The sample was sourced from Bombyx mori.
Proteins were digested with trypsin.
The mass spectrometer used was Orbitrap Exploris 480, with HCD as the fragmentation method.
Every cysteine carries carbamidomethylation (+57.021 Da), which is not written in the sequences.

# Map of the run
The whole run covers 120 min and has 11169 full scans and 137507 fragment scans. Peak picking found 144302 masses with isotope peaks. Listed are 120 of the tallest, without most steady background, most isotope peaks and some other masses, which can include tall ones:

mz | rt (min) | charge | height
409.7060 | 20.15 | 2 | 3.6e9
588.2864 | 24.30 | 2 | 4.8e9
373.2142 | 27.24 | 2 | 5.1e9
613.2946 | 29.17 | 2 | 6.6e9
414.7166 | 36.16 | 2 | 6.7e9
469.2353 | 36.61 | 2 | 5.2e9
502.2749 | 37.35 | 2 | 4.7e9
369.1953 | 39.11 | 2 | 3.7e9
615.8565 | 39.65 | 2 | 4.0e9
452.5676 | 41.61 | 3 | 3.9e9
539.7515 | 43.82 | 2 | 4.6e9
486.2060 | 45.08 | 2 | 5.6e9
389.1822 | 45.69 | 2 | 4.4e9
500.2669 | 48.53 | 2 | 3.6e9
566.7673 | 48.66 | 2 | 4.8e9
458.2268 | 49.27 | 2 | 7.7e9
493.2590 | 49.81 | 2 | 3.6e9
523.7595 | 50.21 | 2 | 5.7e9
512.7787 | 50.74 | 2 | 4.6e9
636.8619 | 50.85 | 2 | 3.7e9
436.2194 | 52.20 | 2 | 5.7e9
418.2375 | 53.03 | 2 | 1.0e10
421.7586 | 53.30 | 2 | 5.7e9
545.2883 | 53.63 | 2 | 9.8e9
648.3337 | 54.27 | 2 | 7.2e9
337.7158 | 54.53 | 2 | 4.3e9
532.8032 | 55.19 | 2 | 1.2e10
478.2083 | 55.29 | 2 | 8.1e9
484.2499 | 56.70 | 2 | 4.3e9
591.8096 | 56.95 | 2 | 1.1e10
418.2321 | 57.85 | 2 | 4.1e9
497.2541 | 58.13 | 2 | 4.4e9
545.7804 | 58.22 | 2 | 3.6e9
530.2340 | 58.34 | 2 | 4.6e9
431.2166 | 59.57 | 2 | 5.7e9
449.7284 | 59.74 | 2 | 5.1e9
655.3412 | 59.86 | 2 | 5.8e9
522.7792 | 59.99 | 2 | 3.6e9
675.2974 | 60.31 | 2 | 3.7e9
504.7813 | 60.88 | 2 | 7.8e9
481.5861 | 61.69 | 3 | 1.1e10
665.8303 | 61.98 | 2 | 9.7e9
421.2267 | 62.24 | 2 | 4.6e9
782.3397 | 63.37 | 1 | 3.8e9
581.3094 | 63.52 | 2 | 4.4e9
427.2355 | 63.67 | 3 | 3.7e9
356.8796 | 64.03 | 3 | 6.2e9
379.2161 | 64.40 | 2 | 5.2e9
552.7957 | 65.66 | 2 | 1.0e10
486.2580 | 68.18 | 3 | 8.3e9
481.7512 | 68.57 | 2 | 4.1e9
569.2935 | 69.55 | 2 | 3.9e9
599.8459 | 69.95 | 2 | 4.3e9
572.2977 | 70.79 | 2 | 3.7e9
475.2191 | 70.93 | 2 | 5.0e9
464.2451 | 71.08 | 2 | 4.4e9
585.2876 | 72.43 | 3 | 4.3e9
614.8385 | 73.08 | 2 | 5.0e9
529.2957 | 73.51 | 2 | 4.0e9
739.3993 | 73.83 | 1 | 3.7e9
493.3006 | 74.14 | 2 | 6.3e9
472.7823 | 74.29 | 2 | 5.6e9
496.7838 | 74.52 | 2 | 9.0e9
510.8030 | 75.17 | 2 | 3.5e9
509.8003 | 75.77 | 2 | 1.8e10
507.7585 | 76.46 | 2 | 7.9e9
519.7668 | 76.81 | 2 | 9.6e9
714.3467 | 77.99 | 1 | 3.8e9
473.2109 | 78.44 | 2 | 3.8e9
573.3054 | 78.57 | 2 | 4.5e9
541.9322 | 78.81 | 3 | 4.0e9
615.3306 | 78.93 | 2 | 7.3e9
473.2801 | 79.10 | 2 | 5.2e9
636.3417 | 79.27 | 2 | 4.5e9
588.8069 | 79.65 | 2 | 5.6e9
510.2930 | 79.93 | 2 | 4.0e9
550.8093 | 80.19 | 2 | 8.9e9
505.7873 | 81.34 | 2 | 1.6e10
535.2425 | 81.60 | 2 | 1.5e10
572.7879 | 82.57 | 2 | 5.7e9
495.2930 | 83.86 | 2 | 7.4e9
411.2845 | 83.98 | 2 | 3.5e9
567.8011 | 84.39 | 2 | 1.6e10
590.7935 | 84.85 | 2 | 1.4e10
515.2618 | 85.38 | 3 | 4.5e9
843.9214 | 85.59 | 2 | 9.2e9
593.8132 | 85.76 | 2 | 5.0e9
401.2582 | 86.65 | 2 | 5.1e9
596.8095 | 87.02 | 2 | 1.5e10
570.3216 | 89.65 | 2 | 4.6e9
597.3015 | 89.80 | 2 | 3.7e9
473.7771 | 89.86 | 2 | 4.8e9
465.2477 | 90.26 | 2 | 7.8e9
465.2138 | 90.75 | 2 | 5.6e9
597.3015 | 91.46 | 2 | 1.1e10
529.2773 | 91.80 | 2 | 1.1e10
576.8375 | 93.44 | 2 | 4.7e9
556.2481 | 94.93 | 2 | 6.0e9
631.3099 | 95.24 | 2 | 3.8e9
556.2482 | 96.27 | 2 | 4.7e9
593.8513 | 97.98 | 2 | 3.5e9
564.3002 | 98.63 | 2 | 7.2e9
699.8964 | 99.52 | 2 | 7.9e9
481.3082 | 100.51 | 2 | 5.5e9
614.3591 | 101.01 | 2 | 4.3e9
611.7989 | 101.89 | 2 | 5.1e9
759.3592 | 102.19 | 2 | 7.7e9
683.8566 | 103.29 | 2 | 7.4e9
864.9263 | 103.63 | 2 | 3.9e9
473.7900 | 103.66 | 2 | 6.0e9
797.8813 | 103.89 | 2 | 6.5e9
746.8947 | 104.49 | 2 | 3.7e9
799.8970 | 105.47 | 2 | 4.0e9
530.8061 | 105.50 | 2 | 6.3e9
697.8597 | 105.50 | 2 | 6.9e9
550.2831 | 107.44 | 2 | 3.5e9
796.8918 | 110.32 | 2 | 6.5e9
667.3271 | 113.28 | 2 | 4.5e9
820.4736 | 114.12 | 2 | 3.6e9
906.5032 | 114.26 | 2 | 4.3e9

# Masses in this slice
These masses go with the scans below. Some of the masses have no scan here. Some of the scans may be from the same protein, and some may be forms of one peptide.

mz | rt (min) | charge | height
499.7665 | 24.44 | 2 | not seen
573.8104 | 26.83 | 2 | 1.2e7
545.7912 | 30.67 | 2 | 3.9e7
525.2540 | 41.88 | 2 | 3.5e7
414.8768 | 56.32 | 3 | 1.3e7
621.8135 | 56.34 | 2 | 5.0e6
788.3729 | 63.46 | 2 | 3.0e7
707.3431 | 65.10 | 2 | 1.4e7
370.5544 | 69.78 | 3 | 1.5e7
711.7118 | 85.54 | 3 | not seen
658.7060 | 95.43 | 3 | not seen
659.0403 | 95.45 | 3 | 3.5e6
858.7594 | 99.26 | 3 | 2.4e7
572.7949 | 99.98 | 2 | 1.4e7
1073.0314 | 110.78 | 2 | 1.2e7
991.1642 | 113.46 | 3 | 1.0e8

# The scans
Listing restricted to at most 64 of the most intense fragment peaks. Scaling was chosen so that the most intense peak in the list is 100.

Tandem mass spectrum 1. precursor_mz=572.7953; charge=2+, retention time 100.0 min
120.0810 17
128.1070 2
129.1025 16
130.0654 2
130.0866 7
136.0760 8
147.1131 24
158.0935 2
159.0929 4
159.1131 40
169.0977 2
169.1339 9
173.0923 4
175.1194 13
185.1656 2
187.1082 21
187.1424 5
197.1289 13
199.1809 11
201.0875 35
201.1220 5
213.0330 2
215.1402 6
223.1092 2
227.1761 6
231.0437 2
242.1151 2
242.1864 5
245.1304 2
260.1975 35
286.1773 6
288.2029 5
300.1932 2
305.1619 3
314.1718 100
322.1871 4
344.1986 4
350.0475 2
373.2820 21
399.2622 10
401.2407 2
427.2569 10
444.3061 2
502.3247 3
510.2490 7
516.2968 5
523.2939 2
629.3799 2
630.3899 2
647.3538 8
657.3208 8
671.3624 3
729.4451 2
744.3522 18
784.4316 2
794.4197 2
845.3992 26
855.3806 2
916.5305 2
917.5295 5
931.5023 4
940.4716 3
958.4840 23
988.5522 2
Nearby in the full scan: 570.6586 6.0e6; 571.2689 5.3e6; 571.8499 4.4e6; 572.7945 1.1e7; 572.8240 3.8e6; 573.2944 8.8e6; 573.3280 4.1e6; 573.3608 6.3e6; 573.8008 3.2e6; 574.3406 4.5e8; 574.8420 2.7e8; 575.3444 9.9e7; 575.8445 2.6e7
Annotation: [(175.1194, "y1"), (322.1871, "y2"), (510.2490, "y4"), (657.3208, "y5"), (744.3522, "y6"), (845.3992, "y7"), (958.4840, "y8"), (187.1082, "b2"), (300.1932, "b3"), (401.2407, "b4"), (158.0935, "y1-NH3"), (305.1619, "y2-NH3"), (940.4716, "y8-H2O"), (169.0977, "b2-H2O"), (159.1131, "a2"), (120.0810, "imm. F")]
Match: SVLTSFGMFR
P(correct): 0.99

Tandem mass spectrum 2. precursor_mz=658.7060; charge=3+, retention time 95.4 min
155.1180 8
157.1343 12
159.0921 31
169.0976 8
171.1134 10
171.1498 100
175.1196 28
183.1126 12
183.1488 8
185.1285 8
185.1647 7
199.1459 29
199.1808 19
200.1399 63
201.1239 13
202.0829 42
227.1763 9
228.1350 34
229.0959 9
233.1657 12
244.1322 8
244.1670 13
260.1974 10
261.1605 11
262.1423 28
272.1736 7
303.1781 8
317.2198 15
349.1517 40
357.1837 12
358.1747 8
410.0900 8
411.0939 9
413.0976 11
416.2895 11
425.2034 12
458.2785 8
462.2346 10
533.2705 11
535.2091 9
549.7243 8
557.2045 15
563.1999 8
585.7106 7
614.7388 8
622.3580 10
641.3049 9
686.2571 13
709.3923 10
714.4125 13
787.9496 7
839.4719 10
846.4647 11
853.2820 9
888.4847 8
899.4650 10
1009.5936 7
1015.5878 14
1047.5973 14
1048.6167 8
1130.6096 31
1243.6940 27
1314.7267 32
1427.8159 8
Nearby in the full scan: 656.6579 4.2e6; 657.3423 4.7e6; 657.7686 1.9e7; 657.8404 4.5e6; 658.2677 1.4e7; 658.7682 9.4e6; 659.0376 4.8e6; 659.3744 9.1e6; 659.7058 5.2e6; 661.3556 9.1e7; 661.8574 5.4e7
Annotation: [(260.1974, "y2"), (317.2198, "y3"), (416.2895, "y4"), (1015.5878, "y9"), (1130.6096, "y10"), (1243.6940, "y11"), (622.3580, "y11²⁺"), (1314.7267, "y12"), (1427.8159, "y13"), (714.4125, "y13²⁺"), (787.9496, "y14²⁺"), (888.4847, "y16²⁺"), (199.1459, "b2"), (171.1498, "a2"), (349.1517, "SNF internal"), (358.1747, "NDK internal"), (462.2346, "SNFL internal")]
Match: VVSNFLALDENDKIVGIK
P(correct): 0.99

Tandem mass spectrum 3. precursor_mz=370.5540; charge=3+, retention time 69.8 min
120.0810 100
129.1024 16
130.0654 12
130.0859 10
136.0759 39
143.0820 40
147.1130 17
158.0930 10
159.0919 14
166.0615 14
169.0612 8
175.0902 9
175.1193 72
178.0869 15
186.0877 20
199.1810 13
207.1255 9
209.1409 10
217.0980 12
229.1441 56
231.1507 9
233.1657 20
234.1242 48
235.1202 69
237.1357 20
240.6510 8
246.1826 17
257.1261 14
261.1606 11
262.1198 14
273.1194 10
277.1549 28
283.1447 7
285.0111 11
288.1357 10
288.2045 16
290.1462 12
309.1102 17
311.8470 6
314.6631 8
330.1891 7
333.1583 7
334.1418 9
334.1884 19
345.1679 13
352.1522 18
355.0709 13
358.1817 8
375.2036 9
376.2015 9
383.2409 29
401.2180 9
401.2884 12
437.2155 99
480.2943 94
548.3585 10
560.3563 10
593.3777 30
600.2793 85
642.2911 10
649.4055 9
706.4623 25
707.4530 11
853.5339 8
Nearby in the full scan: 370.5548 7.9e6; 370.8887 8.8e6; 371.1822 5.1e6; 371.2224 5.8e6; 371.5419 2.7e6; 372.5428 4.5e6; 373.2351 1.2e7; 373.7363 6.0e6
Annotation: [(147.1130, "y1"), (246.1826, "y2"), (383.2409, "y3"), (480.2943, "y4"), (240.6510, "y4²⁺"), (593.3777, "y5"), (706.4623, "y6"), (853.5339, "y7"), (143.0820, "b2"), (257.1261, "b3"), (129.1024, "y1-H2O"), (130.0859, "y1-NH3"), (333.1583, "ANF internal"), (334.1884, "PHV internal"), (375.2036, "NFL internal"), (120.0810, "imm. F")]
Match: AANFLLPHVK
P(correct): 0.99

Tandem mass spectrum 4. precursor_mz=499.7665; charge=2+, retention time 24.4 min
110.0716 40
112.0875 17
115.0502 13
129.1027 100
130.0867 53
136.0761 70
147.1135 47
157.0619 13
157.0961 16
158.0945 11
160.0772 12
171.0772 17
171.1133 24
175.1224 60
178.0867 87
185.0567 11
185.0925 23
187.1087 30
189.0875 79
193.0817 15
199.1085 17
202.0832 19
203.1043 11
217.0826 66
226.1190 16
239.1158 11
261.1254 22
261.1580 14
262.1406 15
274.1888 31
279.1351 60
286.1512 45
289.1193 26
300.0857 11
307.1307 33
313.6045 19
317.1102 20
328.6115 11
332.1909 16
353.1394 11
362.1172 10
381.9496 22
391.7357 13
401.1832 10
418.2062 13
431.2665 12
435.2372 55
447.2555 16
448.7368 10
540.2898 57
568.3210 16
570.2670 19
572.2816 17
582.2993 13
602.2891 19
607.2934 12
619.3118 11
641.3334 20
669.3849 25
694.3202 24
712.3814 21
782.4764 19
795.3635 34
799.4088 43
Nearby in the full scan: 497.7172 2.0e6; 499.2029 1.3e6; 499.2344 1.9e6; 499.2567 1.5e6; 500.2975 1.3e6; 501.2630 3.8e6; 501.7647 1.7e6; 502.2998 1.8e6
Annotation: [(147.1135, "y1"), (261.1580, "y2"), (332.1909, "y3"), (431.2665, "y4"), (568.3210, "y5"), (391.7357, "y7²⁺"), (217.0826, "b2"), (129.1027, "y1-H2O"), (130.0867, "y1-NH3"), (418.2062, "b8-NH3²⁺"), (189.0875, "a2"), (110.0716, "imm. H")]
Match: SELTHVANK
P(correct): 0.85

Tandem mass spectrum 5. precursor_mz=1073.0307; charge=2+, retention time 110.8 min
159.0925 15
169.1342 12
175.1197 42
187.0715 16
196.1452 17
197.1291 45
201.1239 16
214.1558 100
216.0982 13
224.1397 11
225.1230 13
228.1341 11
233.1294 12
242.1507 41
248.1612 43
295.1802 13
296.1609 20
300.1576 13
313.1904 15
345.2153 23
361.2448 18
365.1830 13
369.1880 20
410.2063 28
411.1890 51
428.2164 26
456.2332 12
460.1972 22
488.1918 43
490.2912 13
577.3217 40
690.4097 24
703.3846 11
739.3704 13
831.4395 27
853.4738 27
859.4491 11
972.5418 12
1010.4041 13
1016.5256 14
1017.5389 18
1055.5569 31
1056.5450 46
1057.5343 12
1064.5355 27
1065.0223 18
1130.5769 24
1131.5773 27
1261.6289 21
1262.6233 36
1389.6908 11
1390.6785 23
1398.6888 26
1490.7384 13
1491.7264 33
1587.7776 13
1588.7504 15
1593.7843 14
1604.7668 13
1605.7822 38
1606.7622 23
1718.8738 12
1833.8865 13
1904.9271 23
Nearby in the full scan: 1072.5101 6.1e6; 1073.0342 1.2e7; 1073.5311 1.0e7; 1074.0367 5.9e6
Annotation: [(248.1612, "y2"), (361.2448, "y3"), (490.2912, "y4"), (577.3217, "y5"), (690.4097, "y6"), (853.4738, "y7"), (1016.5256, "y8"), (1130.5769, "y9"), (1261.6289, "y10"), (1389.6908, "y11"), (1490.7384, "y12"), (1604.7668, "y13"), (242.1507, "b2"), (313.1904, "b3"), (428.2164, "b4"), (224.1397, "b2-H2O"), (225.1230, "b2-NH3"), (295.1802, "b3-H2O"), (296.1609, "b3-NH3"), (410.2063, "b4-H2O"), (411.1890, "b4-NH3"), (739.3704, "b7-NH3"), (214.1558, "a2"), (1064.5355, "parent-NH3²⁺"), (187.0715, "AD internal"), (201.1239, "LS internal"), (216.0982, "NT internal"), (228.1341, "LN internal"), (300.1576, "IAD internal"), (1131.5773, "y9 iso1")]
Match: QIADLNTQMNYYLSEITK
P(correct): 0.99

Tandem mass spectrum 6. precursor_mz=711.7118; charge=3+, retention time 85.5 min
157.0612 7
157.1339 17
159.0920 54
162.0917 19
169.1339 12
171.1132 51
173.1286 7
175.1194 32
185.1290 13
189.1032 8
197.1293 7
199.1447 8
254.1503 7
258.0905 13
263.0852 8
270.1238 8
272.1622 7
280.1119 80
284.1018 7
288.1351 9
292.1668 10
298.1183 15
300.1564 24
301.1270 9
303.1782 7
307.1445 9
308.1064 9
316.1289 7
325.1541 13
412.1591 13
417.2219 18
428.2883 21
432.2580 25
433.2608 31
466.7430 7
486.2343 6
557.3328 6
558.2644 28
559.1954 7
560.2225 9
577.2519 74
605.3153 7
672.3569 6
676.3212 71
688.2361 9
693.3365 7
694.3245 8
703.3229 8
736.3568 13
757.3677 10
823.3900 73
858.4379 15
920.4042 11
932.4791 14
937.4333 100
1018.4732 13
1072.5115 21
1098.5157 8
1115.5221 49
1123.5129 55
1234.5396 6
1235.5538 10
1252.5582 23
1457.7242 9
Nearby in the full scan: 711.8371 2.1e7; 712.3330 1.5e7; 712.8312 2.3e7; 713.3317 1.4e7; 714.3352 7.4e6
Annotation: [(605.3153, "y5"), (736.3568, "y6"), (932.4791, "y8"), (466.7430, "y8²⁺"), (1457.7242, "y13"), (185.1290, "b2"), (272.1622, "b3"), (254.1503, "b3-H2O"), (157.1339, "a2")]
Match: LASIYKPIEADPVMTVEEK
P(correct): 0.85
Likely also present: GIEWNFVCNQR, 2+, precursor 711.83. Ions: b2 171.1132, y1 175.1194, b3 300.1564, y2 303.1782, y3 417.2219, b4 486.2343, y4 577.2519, y5 676.3212, y6 823.3900, y7 937.4333, y8 1123.5129, y9 1252.5582

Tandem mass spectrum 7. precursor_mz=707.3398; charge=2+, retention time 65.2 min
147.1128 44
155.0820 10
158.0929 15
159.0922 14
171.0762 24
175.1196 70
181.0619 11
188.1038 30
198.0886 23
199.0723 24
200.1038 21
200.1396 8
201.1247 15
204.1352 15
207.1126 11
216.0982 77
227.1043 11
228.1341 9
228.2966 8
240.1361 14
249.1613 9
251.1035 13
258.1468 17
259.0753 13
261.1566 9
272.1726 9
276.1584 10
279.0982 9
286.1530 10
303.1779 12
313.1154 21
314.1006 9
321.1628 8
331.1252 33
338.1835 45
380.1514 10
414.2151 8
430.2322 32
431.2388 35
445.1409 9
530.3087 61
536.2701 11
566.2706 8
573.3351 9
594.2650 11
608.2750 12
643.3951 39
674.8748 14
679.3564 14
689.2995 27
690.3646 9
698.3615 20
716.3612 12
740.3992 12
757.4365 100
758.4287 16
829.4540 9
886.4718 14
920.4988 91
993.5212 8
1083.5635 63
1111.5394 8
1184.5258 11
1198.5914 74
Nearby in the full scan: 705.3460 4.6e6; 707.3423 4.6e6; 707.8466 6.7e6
Annotation: [(175.1196, "y1"), (303.1779, "y2"), (431.2388, "y3"), (530.3087, "y4"), (643.3951, "y5"), (757.4365, "y6"), (920.4988, "y7"), (1083.5635, "y8"), (1198.5914, "y9"), (216.0982, "b2"), (331.1252, "b3"), (158.0929, "y1-NH3"), (286.1530, "y2-NH3"), (414.2151, "y3-NH3"), (198.0886, "b2-H2O"), (199.0723, "b2-NH3"), (313.1154, "b3-H2O"), (314.1006, "b3-NH3"), (188.1038, "a2"), (200.1396, "NL-CO internal"), (228.1341, "NL internal"), (251.1035, "DY-CO internal"), (279.0982, "DY internal")]
Match: NTDYYNLVQQR
P(correct): 0.99

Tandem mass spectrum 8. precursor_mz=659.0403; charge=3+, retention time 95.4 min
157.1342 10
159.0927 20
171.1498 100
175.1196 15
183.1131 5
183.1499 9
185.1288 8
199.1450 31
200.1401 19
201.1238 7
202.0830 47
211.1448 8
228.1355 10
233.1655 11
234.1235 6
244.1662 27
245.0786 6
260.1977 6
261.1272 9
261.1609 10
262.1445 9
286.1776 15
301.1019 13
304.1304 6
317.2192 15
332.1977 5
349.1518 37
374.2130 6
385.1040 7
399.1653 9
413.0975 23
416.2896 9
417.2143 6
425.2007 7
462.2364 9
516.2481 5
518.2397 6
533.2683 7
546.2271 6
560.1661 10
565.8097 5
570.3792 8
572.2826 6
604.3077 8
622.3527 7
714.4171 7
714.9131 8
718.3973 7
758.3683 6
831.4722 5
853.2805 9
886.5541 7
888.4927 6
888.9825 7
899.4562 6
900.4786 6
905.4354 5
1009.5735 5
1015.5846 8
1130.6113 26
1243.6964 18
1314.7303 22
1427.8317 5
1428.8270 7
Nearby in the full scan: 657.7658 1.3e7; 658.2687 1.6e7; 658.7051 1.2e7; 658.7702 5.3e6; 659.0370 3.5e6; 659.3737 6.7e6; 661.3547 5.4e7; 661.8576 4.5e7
Annotation: [(260.1977, "y2"), (317.2192, "y3"), (416.2896, "y4"), (1015.5846, "y9"), (1130.6113, "y10"), (565.8097, "y10²⁺"), (1243.6964, "y11"), (622.3527, "y11²⁺"), (1314.7303, "y12"), (1427.8317, "y13"), (714.4171, "y13²⁺"), (888.4927, "y16²⁺"), (199.1450, "b2"), (286.1776, "b3"), (171.1498, "a2"), (332.1977, "FLA internal"), (349.1518, "SNF internal"), (462.2364, "SNFL internal"), (714.9131, "y13²⁺ iso1"), (1428.8270, "y13 iso1")]
Match: VVSNFLALDENDKIVGIK as its M+1 isotope
P(correct): 0.98

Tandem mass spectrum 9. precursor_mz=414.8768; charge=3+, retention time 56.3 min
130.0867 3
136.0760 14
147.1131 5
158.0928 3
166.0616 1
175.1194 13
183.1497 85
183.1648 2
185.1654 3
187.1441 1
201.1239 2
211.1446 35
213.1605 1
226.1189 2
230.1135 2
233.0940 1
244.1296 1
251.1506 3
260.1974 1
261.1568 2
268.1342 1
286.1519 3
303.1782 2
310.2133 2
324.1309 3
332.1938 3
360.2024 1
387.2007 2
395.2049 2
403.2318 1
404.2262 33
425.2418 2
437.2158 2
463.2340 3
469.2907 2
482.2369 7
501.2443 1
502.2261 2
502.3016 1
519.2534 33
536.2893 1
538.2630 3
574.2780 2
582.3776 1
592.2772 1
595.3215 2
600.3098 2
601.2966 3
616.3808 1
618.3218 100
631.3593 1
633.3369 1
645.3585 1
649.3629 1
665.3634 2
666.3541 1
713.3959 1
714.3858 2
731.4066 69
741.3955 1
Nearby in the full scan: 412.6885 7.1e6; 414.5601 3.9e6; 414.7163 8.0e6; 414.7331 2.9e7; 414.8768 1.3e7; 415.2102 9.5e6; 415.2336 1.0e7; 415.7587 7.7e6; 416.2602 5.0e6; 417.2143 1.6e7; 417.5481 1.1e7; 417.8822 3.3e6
Annotation: [(147.1131, "y1"), (261.1568, "y2"), (332.1938, "y3"), (463.2340, "y4"), (592.2772, "y5"), (324.1309, "b3"), (437.2158, "b4"), (538.2630, "b5"), (130.0867, "y1-NH3"), (244.1296, "y2-NH3"), (633.3369, "b6-H2O")]
Match: DAHLTLEMANK
P(correct): 0.90

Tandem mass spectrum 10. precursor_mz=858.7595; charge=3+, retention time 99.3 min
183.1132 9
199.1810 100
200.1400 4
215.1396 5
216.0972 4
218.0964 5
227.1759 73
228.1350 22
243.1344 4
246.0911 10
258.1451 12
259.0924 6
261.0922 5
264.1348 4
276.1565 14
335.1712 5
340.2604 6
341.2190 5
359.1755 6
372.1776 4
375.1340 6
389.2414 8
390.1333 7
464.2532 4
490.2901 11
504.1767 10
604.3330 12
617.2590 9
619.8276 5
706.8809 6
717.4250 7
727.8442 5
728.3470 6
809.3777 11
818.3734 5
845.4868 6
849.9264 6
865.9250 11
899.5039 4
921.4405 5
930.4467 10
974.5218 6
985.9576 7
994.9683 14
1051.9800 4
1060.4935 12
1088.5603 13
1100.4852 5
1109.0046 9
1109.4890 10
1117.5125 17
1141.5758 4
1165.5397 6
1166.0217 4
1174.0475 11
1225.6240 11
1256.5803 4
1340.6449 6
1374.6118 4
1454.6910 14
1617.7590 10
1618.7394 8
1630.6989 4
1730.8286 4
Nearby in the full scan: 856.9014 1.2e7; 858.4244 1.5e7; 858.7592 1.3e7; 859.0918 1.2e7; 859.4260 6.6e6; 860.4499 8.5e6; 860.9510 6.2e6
Annotation: [(276.1565, "y2"), (389.2414, "y3"), (490.2901, "y4"), (604.3330, "y5"), (717.4250, "y6"), (845.4868, "y7"), (974.5218, "y8"), (1088.5603, "y9"), (1225.6240, "y10"), (1340.6449, "y11"), (1454.6910, "y12"), (727.8442, "y12²⁺"), (1617.7590, "y13"), (809.3777, "y13²⁺"), (1730.8286, "y14"), (865.9250, "y14²⁺"), (930.4467, "y15²⁺"), (994.9683, "y16²⁺"), (1060.4935, "y17²⁺"), (1117.5125, "y18²⁺"), (1174.0475, "y19²⁺"), (227.1759, "b2"), (340.2604, "b3"), (258.1451, "y2-H2O"), (921.4405, "y15-H2O²⁺"), (985.9576, "y16-H2O²⁺"), (1051.9800, "y17-NH3²⁺"), (1109.0046, "y18-NH3²⁺"), (1165.5397, "y19-NH3²⁺"), (199.1810, "a2"), (200.1400, "IN-CO internal"), (215.1396, "TL internal"), (216.0972, "NT internal"), (218.0964, "NM-CO internal"), (228.1350, "IN internal"), (243.1344, "EL internal"), (246.0911, "NM internal"), (259.0924, "EE internal"), (261.0922, "ME internal"), (341.2190, "LIN internal"), (359.1755, "INM internal"), (372.1776, "EEL internal"), (375.1340, "NME internal"), (390.1333, "MEE internal"), (504.1767, "NMEE internal"), (728.3470, "y12²⁺ iso1")]
Match: LLINMEELYNDHNEQLNTLEK as its M+1 isotope
P(correct): 0.99

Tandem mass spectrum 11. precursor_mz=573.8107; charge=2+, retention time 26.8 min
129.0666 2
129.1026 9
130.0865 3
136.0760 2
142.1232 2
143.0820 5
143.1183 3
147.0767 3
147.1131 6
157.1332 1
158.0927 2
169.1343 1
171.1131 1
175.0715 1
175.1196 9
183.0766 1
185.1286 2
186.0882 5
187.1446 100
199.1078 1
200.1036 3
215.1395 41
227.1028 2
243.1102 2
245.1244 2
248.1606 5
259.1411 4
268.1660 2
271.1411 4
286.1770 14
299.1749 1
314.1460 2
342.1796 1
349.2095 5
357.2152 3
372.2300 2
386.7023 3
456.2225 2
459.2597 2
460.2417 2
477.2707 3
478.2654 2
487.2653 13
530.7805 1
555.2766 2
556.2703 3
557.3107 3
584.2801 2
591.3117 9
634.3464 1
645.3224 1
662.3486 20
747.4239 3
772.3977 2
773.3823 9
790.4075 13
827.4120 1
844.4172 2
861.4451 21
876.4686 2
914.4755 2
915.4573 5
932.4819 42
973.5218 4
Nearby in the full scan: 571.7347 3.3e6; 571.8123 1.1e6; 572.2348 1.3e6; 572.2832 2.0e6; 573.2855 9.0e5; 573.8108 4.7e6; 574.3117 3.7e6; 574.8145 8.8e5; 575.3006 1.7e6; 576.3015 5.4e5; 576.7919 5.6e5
Annotation: [(147.1131, "y1"), (248.1606, "y2"), (349.2095, "y3"), (477.2707, "y4"), (591.3117, "y5"), (662.3486, "y6"), (790.4075, "y7"), (861.4451, "y8"), (932.4819, "y9"), (215.1395, "b2"), (286.1770, "b3"), (357.2152, "b4"), (129.1026, "y1-H2O"), (130.0865, "y1-NH3"), (459.2597, "y4-H2O"), (460.2417, "y4-NH3"), (645.3224, "y6-NH3"), (772.3977, "y7-H2O"), (773.3823, "y7-NH3"), (386.7023, "y7-H2O²⁺"), (844.4172, "y8-NH3"), (914.4755, "y9-H2O"), (915.4573, "y9-NH3"), (268.1660, "b3-H2O"), (187.1446, "a2"), (143.0820, "AA internal"), (157.1332, "LA-CO internal"), (158.0927, "AN-CO internal"), (185.1286, "LA internal"), (186.0882, "AN internal"), (200.1036, "AQ internal"), (243.1102, "NQ internal"), (271.1411, "AAQ internal"), (314.1460, "QAN internal"), (342.1796, "AAQA internal")]
Match: TLAAQANQTTK
P(correct): 0.99

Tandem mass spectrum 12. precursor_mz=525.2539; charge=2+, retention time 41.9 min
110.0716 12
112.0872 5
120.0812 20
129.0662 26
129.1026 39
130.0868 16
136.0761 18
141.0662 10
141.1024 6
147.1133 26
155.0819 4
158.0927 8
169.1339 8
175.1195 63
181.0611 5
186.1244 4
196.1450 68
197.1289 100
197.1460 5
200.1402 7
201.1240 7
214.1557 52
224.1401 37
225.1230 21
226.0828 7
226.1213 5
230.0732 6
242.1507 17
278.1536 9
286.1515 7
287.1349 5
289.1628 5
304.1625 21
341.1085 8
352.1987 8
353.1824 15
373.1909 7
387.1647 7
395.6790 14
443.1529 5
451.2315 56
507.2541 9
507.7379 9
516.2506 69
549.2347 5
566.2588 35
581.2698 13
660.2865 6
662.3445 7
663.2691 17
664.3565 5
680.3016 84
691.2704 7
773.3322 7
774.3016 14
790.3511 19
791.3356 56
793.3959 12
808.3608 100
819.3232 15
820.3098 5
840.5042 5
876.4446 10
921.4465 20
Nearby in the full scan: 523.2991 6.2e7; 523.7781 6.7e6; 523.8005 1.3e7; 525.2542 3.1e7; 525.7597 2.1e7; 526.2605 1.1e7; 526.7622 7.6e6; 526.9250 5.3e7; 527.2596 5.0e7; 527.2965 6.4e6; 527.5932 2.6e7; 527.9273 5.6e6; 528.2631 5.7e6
Annotation: [(175.1195, "y1"), (304.1625, "y2"), (451.2315, "y3"), (566.2588, "y4"), (680.3016, "y5"), (808.3608, "y6"), (921.4465, "y7"), (242.1507, "b2"), (158.0927, "y1-NH3"), (286.1515, "y2-H2O"), (287.1349, "y2-NH3"), (549.2347, "y4-NH3"), (663.2691, "y5-NH3"), (790.3511, "y6-H2O"), (791.3356, "y6-NH3"), (395.6790, "y6-H2O²⁺"), (224.1401, "b2-H2O"), (225.1230, "b2-NH3"), (352.1987, "b3-H2O"), (353.1824, "b3-NH3"), (581.2698, "b5-H2O"), (214.1557, "a2"), (516.2506, "parent-H2O²⁺"), (112.0872, "imm. R-NH3"), (120.0812, "imm. F")]
Match: QLQNDFER
P(correct): 0.99

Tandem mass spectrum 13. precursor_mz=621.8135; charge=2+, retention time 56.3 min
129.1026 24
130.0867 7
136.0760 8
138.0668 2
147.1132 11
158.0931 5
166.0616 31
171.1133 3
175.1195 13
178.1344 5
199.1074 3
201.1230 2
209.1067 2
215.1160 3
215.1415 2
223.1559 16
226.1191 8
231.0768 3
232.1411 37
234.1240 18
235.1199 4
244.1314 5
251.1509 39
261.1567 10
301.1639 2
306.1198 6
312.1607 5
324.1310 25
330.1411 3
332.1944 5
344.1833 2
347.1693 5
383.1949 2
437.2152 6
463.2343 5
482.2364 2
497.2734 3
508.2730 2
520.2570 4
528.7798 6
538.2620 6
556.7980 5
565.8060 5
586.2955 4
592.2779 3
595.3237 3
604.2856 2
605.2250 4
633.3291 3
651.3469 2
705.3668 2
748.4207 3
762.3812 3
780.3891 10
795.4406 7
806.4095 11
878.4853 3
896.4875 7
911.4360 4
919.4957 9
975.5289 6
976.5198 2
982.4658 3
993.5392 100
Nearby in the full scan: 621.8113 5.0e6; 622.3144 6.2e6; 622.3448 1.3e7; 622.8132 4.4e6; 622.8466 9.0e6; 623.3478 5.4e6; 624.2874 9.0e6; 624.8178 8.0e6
The same neutral mass as scan 9, in a different charge state and at about the same time. Shared peaks include that scan's b3, b4, b5, y1, y2, y3, y4 and y5.
Annotation: [(147.1132, "y1"), (261.1567, "y2"), (332.1944, "y3"), (463.2343, "y4"), (592.2779, "y5"), (705.3668, "y6"), (806.4095, "y7"), (919.4957, "y8"), (528.7798, "y9²⁺"), (324.1310, "b3"), (437.2152, "b4"), (538.2620, "b5"), (651.3469, "b6"), (780.3891, "b7"), (911.4360, "b8"), (982.4658, "b9"), (129.1026, "y1-H2O"), (130.0867, "y1-NH3"), (244.1314, "y2-NH3"), (344.1833, "y6-H2O²⁺"), (306.1198, "b3-H2O"), (520.2570, "b5-H2O"), (762.3812, "b7-H2O")]
Match: DAHLTLEMANK
P(correct): 0.99

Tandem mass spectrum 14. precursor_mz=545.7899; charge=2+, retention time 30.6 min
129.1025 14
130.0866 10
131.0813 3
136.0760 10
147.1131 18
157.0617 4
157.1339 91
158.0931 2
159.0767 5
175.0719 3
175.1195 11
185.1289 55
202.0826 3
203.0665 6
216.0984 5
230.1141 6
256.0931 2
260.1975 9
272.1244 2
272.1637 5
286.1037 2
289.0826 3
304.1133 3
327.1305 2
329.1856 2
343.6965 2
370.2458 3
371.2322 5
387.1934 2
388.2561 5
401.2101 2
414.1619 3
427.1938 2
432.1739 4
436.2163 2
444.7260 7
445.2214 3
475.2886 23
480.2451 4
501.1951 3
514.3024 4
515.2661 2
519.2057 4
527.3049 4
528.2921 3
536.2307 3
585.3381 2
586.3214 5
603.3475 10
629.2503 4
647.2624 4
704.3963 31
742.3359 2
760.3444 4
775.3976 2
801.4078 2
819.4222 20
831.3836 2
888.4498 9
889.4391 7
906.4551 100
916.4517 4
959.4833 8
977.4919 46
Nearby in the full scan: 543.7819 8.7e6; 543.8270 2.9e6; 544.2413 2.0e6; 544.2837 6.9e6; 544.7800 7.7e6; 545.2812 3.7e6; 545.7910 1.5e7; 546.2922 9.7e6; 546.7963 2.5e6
Annotation: [(147.1131, "y1"), (260.1975, "y2"), (388.2561, "y3"), (475.2886, "y4"), (603.3475, "y5"), (704.3963, "y6"), (819.4222, "y7"), (906.4551, "y8"), (977.4919, "y9"), (185.1289, "b2"), (272.1637, "b3"), (831.3836, "b8"), (129.1025, "y1-H2O"), (130.0866, "y1-NH3"), (370.2458, "y3-H2O"), (371.2322, "y3-NH3"), (585.3381, "y5-H2O"), (586.3214, "y5-NH3"), (343.6965, "y6-H2O²⁺"), (801.4078, "y7-H2O"), (401.2101, "y7-H2O²⁺"), (888.4498, "y8-H2O"), (444.7260, "y8-H2O²⁺"), (445.2214, "y8-NH3²⁺"), (959.4833, "y9-H2O"), (480.2451, "y9-H2O²⁺"), (157.1339, "a2"), (131.0813, "AS-CO internal"), (159.0767, "AS internal"), (175.0719, "SD-CO internal"), (203.0665, "SD internal"), (216.0984, "QS internal"), (230.1141, "TQ internal"), (286.1037, "SDT-H2O internal"), (304.1133, "SDT internal"), (329.1856, "SQL internal"), (432.1739, "SDTQ internal")]
Match: LASDTQSQLK
P(correct): 0.99

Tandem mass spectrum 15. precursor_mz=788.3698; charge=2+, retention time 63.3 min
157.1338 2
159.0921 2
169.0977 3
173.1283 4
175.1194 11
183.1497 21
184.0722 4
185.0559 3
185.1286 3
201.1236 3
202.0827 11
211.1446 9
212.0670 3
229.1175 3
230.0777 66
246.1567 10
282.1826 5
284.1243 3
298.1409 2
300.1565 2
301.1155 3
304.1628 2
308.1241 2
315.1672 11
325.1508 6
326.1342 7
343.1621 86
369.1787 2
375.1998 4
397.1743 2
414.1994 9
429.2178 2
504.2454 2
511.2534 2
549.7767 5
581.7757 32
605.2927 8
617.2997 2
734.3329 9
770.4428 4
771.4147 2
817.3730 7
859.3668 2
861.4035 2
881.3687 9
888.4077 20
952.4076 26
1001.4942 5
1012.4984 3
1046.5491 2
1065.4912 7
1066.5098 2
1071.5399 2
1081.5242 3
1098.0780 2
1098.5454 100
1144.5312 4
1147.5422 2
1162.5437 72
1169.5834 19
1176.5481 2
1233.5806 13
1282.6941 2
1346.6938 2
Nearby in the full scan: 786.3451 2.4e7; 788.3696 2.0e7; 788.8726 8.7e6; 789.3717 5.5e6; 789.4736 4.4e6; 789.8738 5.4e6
Annotation: [(175.1194, "y1"), (246.1567, "y2"), (375.1998, "y3"), (504.2454, "y4"), (605.2927, "y5"), (734.3329, "y6"), (881.3687, "y7"), (952.4076, "y8"), (1065.4912, "y9"), (1162.5437, "y10"), (581.7757, "y10²⁺"), (1233.5806, "y11"), (617.2997, "y11²⁺"), (230.0777, "b2"), (343.1621, "b3"), (414.1994, "b4"), (511.2534, "b5"), (817.3730, "y7-CH4SO"), (888.4077, "y8-CH4SO"), (1001.4942, "y9-CH4SO"), (1098.5454, "y10-CH4SO"), (1144.5312, "y10-H2O"), (549.7767, "y10-CH4SO²⁺"), (1169.5834, "y11-CH4SO"), (212.0670, "b2-H2O"), (325.1508, "b3-H2O"), (326.1342, "b3-NH3"), (397.1743, "b4-NH3"), (202.0827, "a2"), (315.1672, "a3"), (157.1338, "LA-CO internal"), (169.0977, "AP internal"), (183.1497, "PI-CO internal"), (185.1286, "LA internal"), (201.1236, "DL-CO internal"), (211.1446, "PI internal"), (229.1175, "DL internal"), (282.1826, "LAP internal"), (300.1565, "DLA internal"), (429.2178, "PIAM(ox) internal")]
Match: NDLAPIAM(ox)ETEEAR
P(correct): 0.99

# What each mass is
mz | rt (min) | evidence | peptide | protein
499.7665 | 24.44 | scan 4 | SELTHVANK | 5'-nucleotidase (A0A8R2R0R2)
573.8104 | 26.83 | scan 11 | TLAAQANQTTK | Laminin subunit beta-2 (A0A8R1WKK3)
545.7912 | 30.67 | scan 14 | LASDTQSQLK | Laminin subunit beta-2 (A0A8R1WKK3)
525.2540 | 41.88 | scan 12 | QLQNDFER | Laminin subunit beta-2 (A0A8R1WKK3)
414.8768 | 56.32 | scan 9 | DAHLTLEMANK | Laminin subunit beta-2 (A0A8R1WKK3)
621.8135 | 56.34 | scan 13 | DAHLTLEMANK | Laminin subunit beta-2 (A0A8R1WKK3)
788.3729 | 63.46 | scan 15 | NDLAPIAM(ox)ETEEAR | Laminin subunit beta-2 (A0A8R1WKK3)
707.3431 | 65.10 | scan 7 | NTDYYNLVQQR | 5'-nucleotidase (A0A8R2R0R2)
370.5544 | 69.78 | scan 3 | AANFLLPHVK | 5'-nucleotidase (A0A8R2R0R2)
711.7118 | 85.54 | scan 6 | LASIYKPIEADPVMTVEEK | 5'-nucleotidase (A0A8R2R0R2)
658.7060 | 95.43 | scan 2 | VVSNFLALDENDKIVGIK | 5'-nucleotidase (A0A8R2R0R2)
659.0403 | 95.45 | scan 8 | VVSNFLALDENDKIVGIK as its M+1 isotope | 5'-nucleotidase (A0A8R2R0R2)
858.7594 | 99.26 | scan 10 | LLINMEELYNDHNEQLNTLEK as its M+1 isotope | Laminin subunit beta-2 (A0A8R1WKK3)
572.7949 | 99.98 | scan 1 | SVLTSFGMFR | 5'-nucleotidase (A0A8R2R0R2)
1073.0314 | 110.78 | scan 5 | QIADLNTQMNYYLSEITK | Laminin subunit beta-2 (A0A8R1WKK3)
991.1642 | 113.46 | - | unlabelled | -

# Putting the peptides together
- Scans 1, 2, 3, 4, 6, 7 and 8: 6 peptides of 5'-nucleotidase (A0A8R2R0R2). These scans cover residues 84-93, 109-127, 150-158, 198-225 and 241-251 of its 318 residues.
- Scans 5, 9, 10, 11, 12, 13, 14 and 15: 7 peptides of Laminin subunit beta-2 (A0A8R1WKK3). These scans cover residues 1577-1587, 1618-1631, 1685-1692, 1696-1706 and 1721-1769 of its 1779 residues.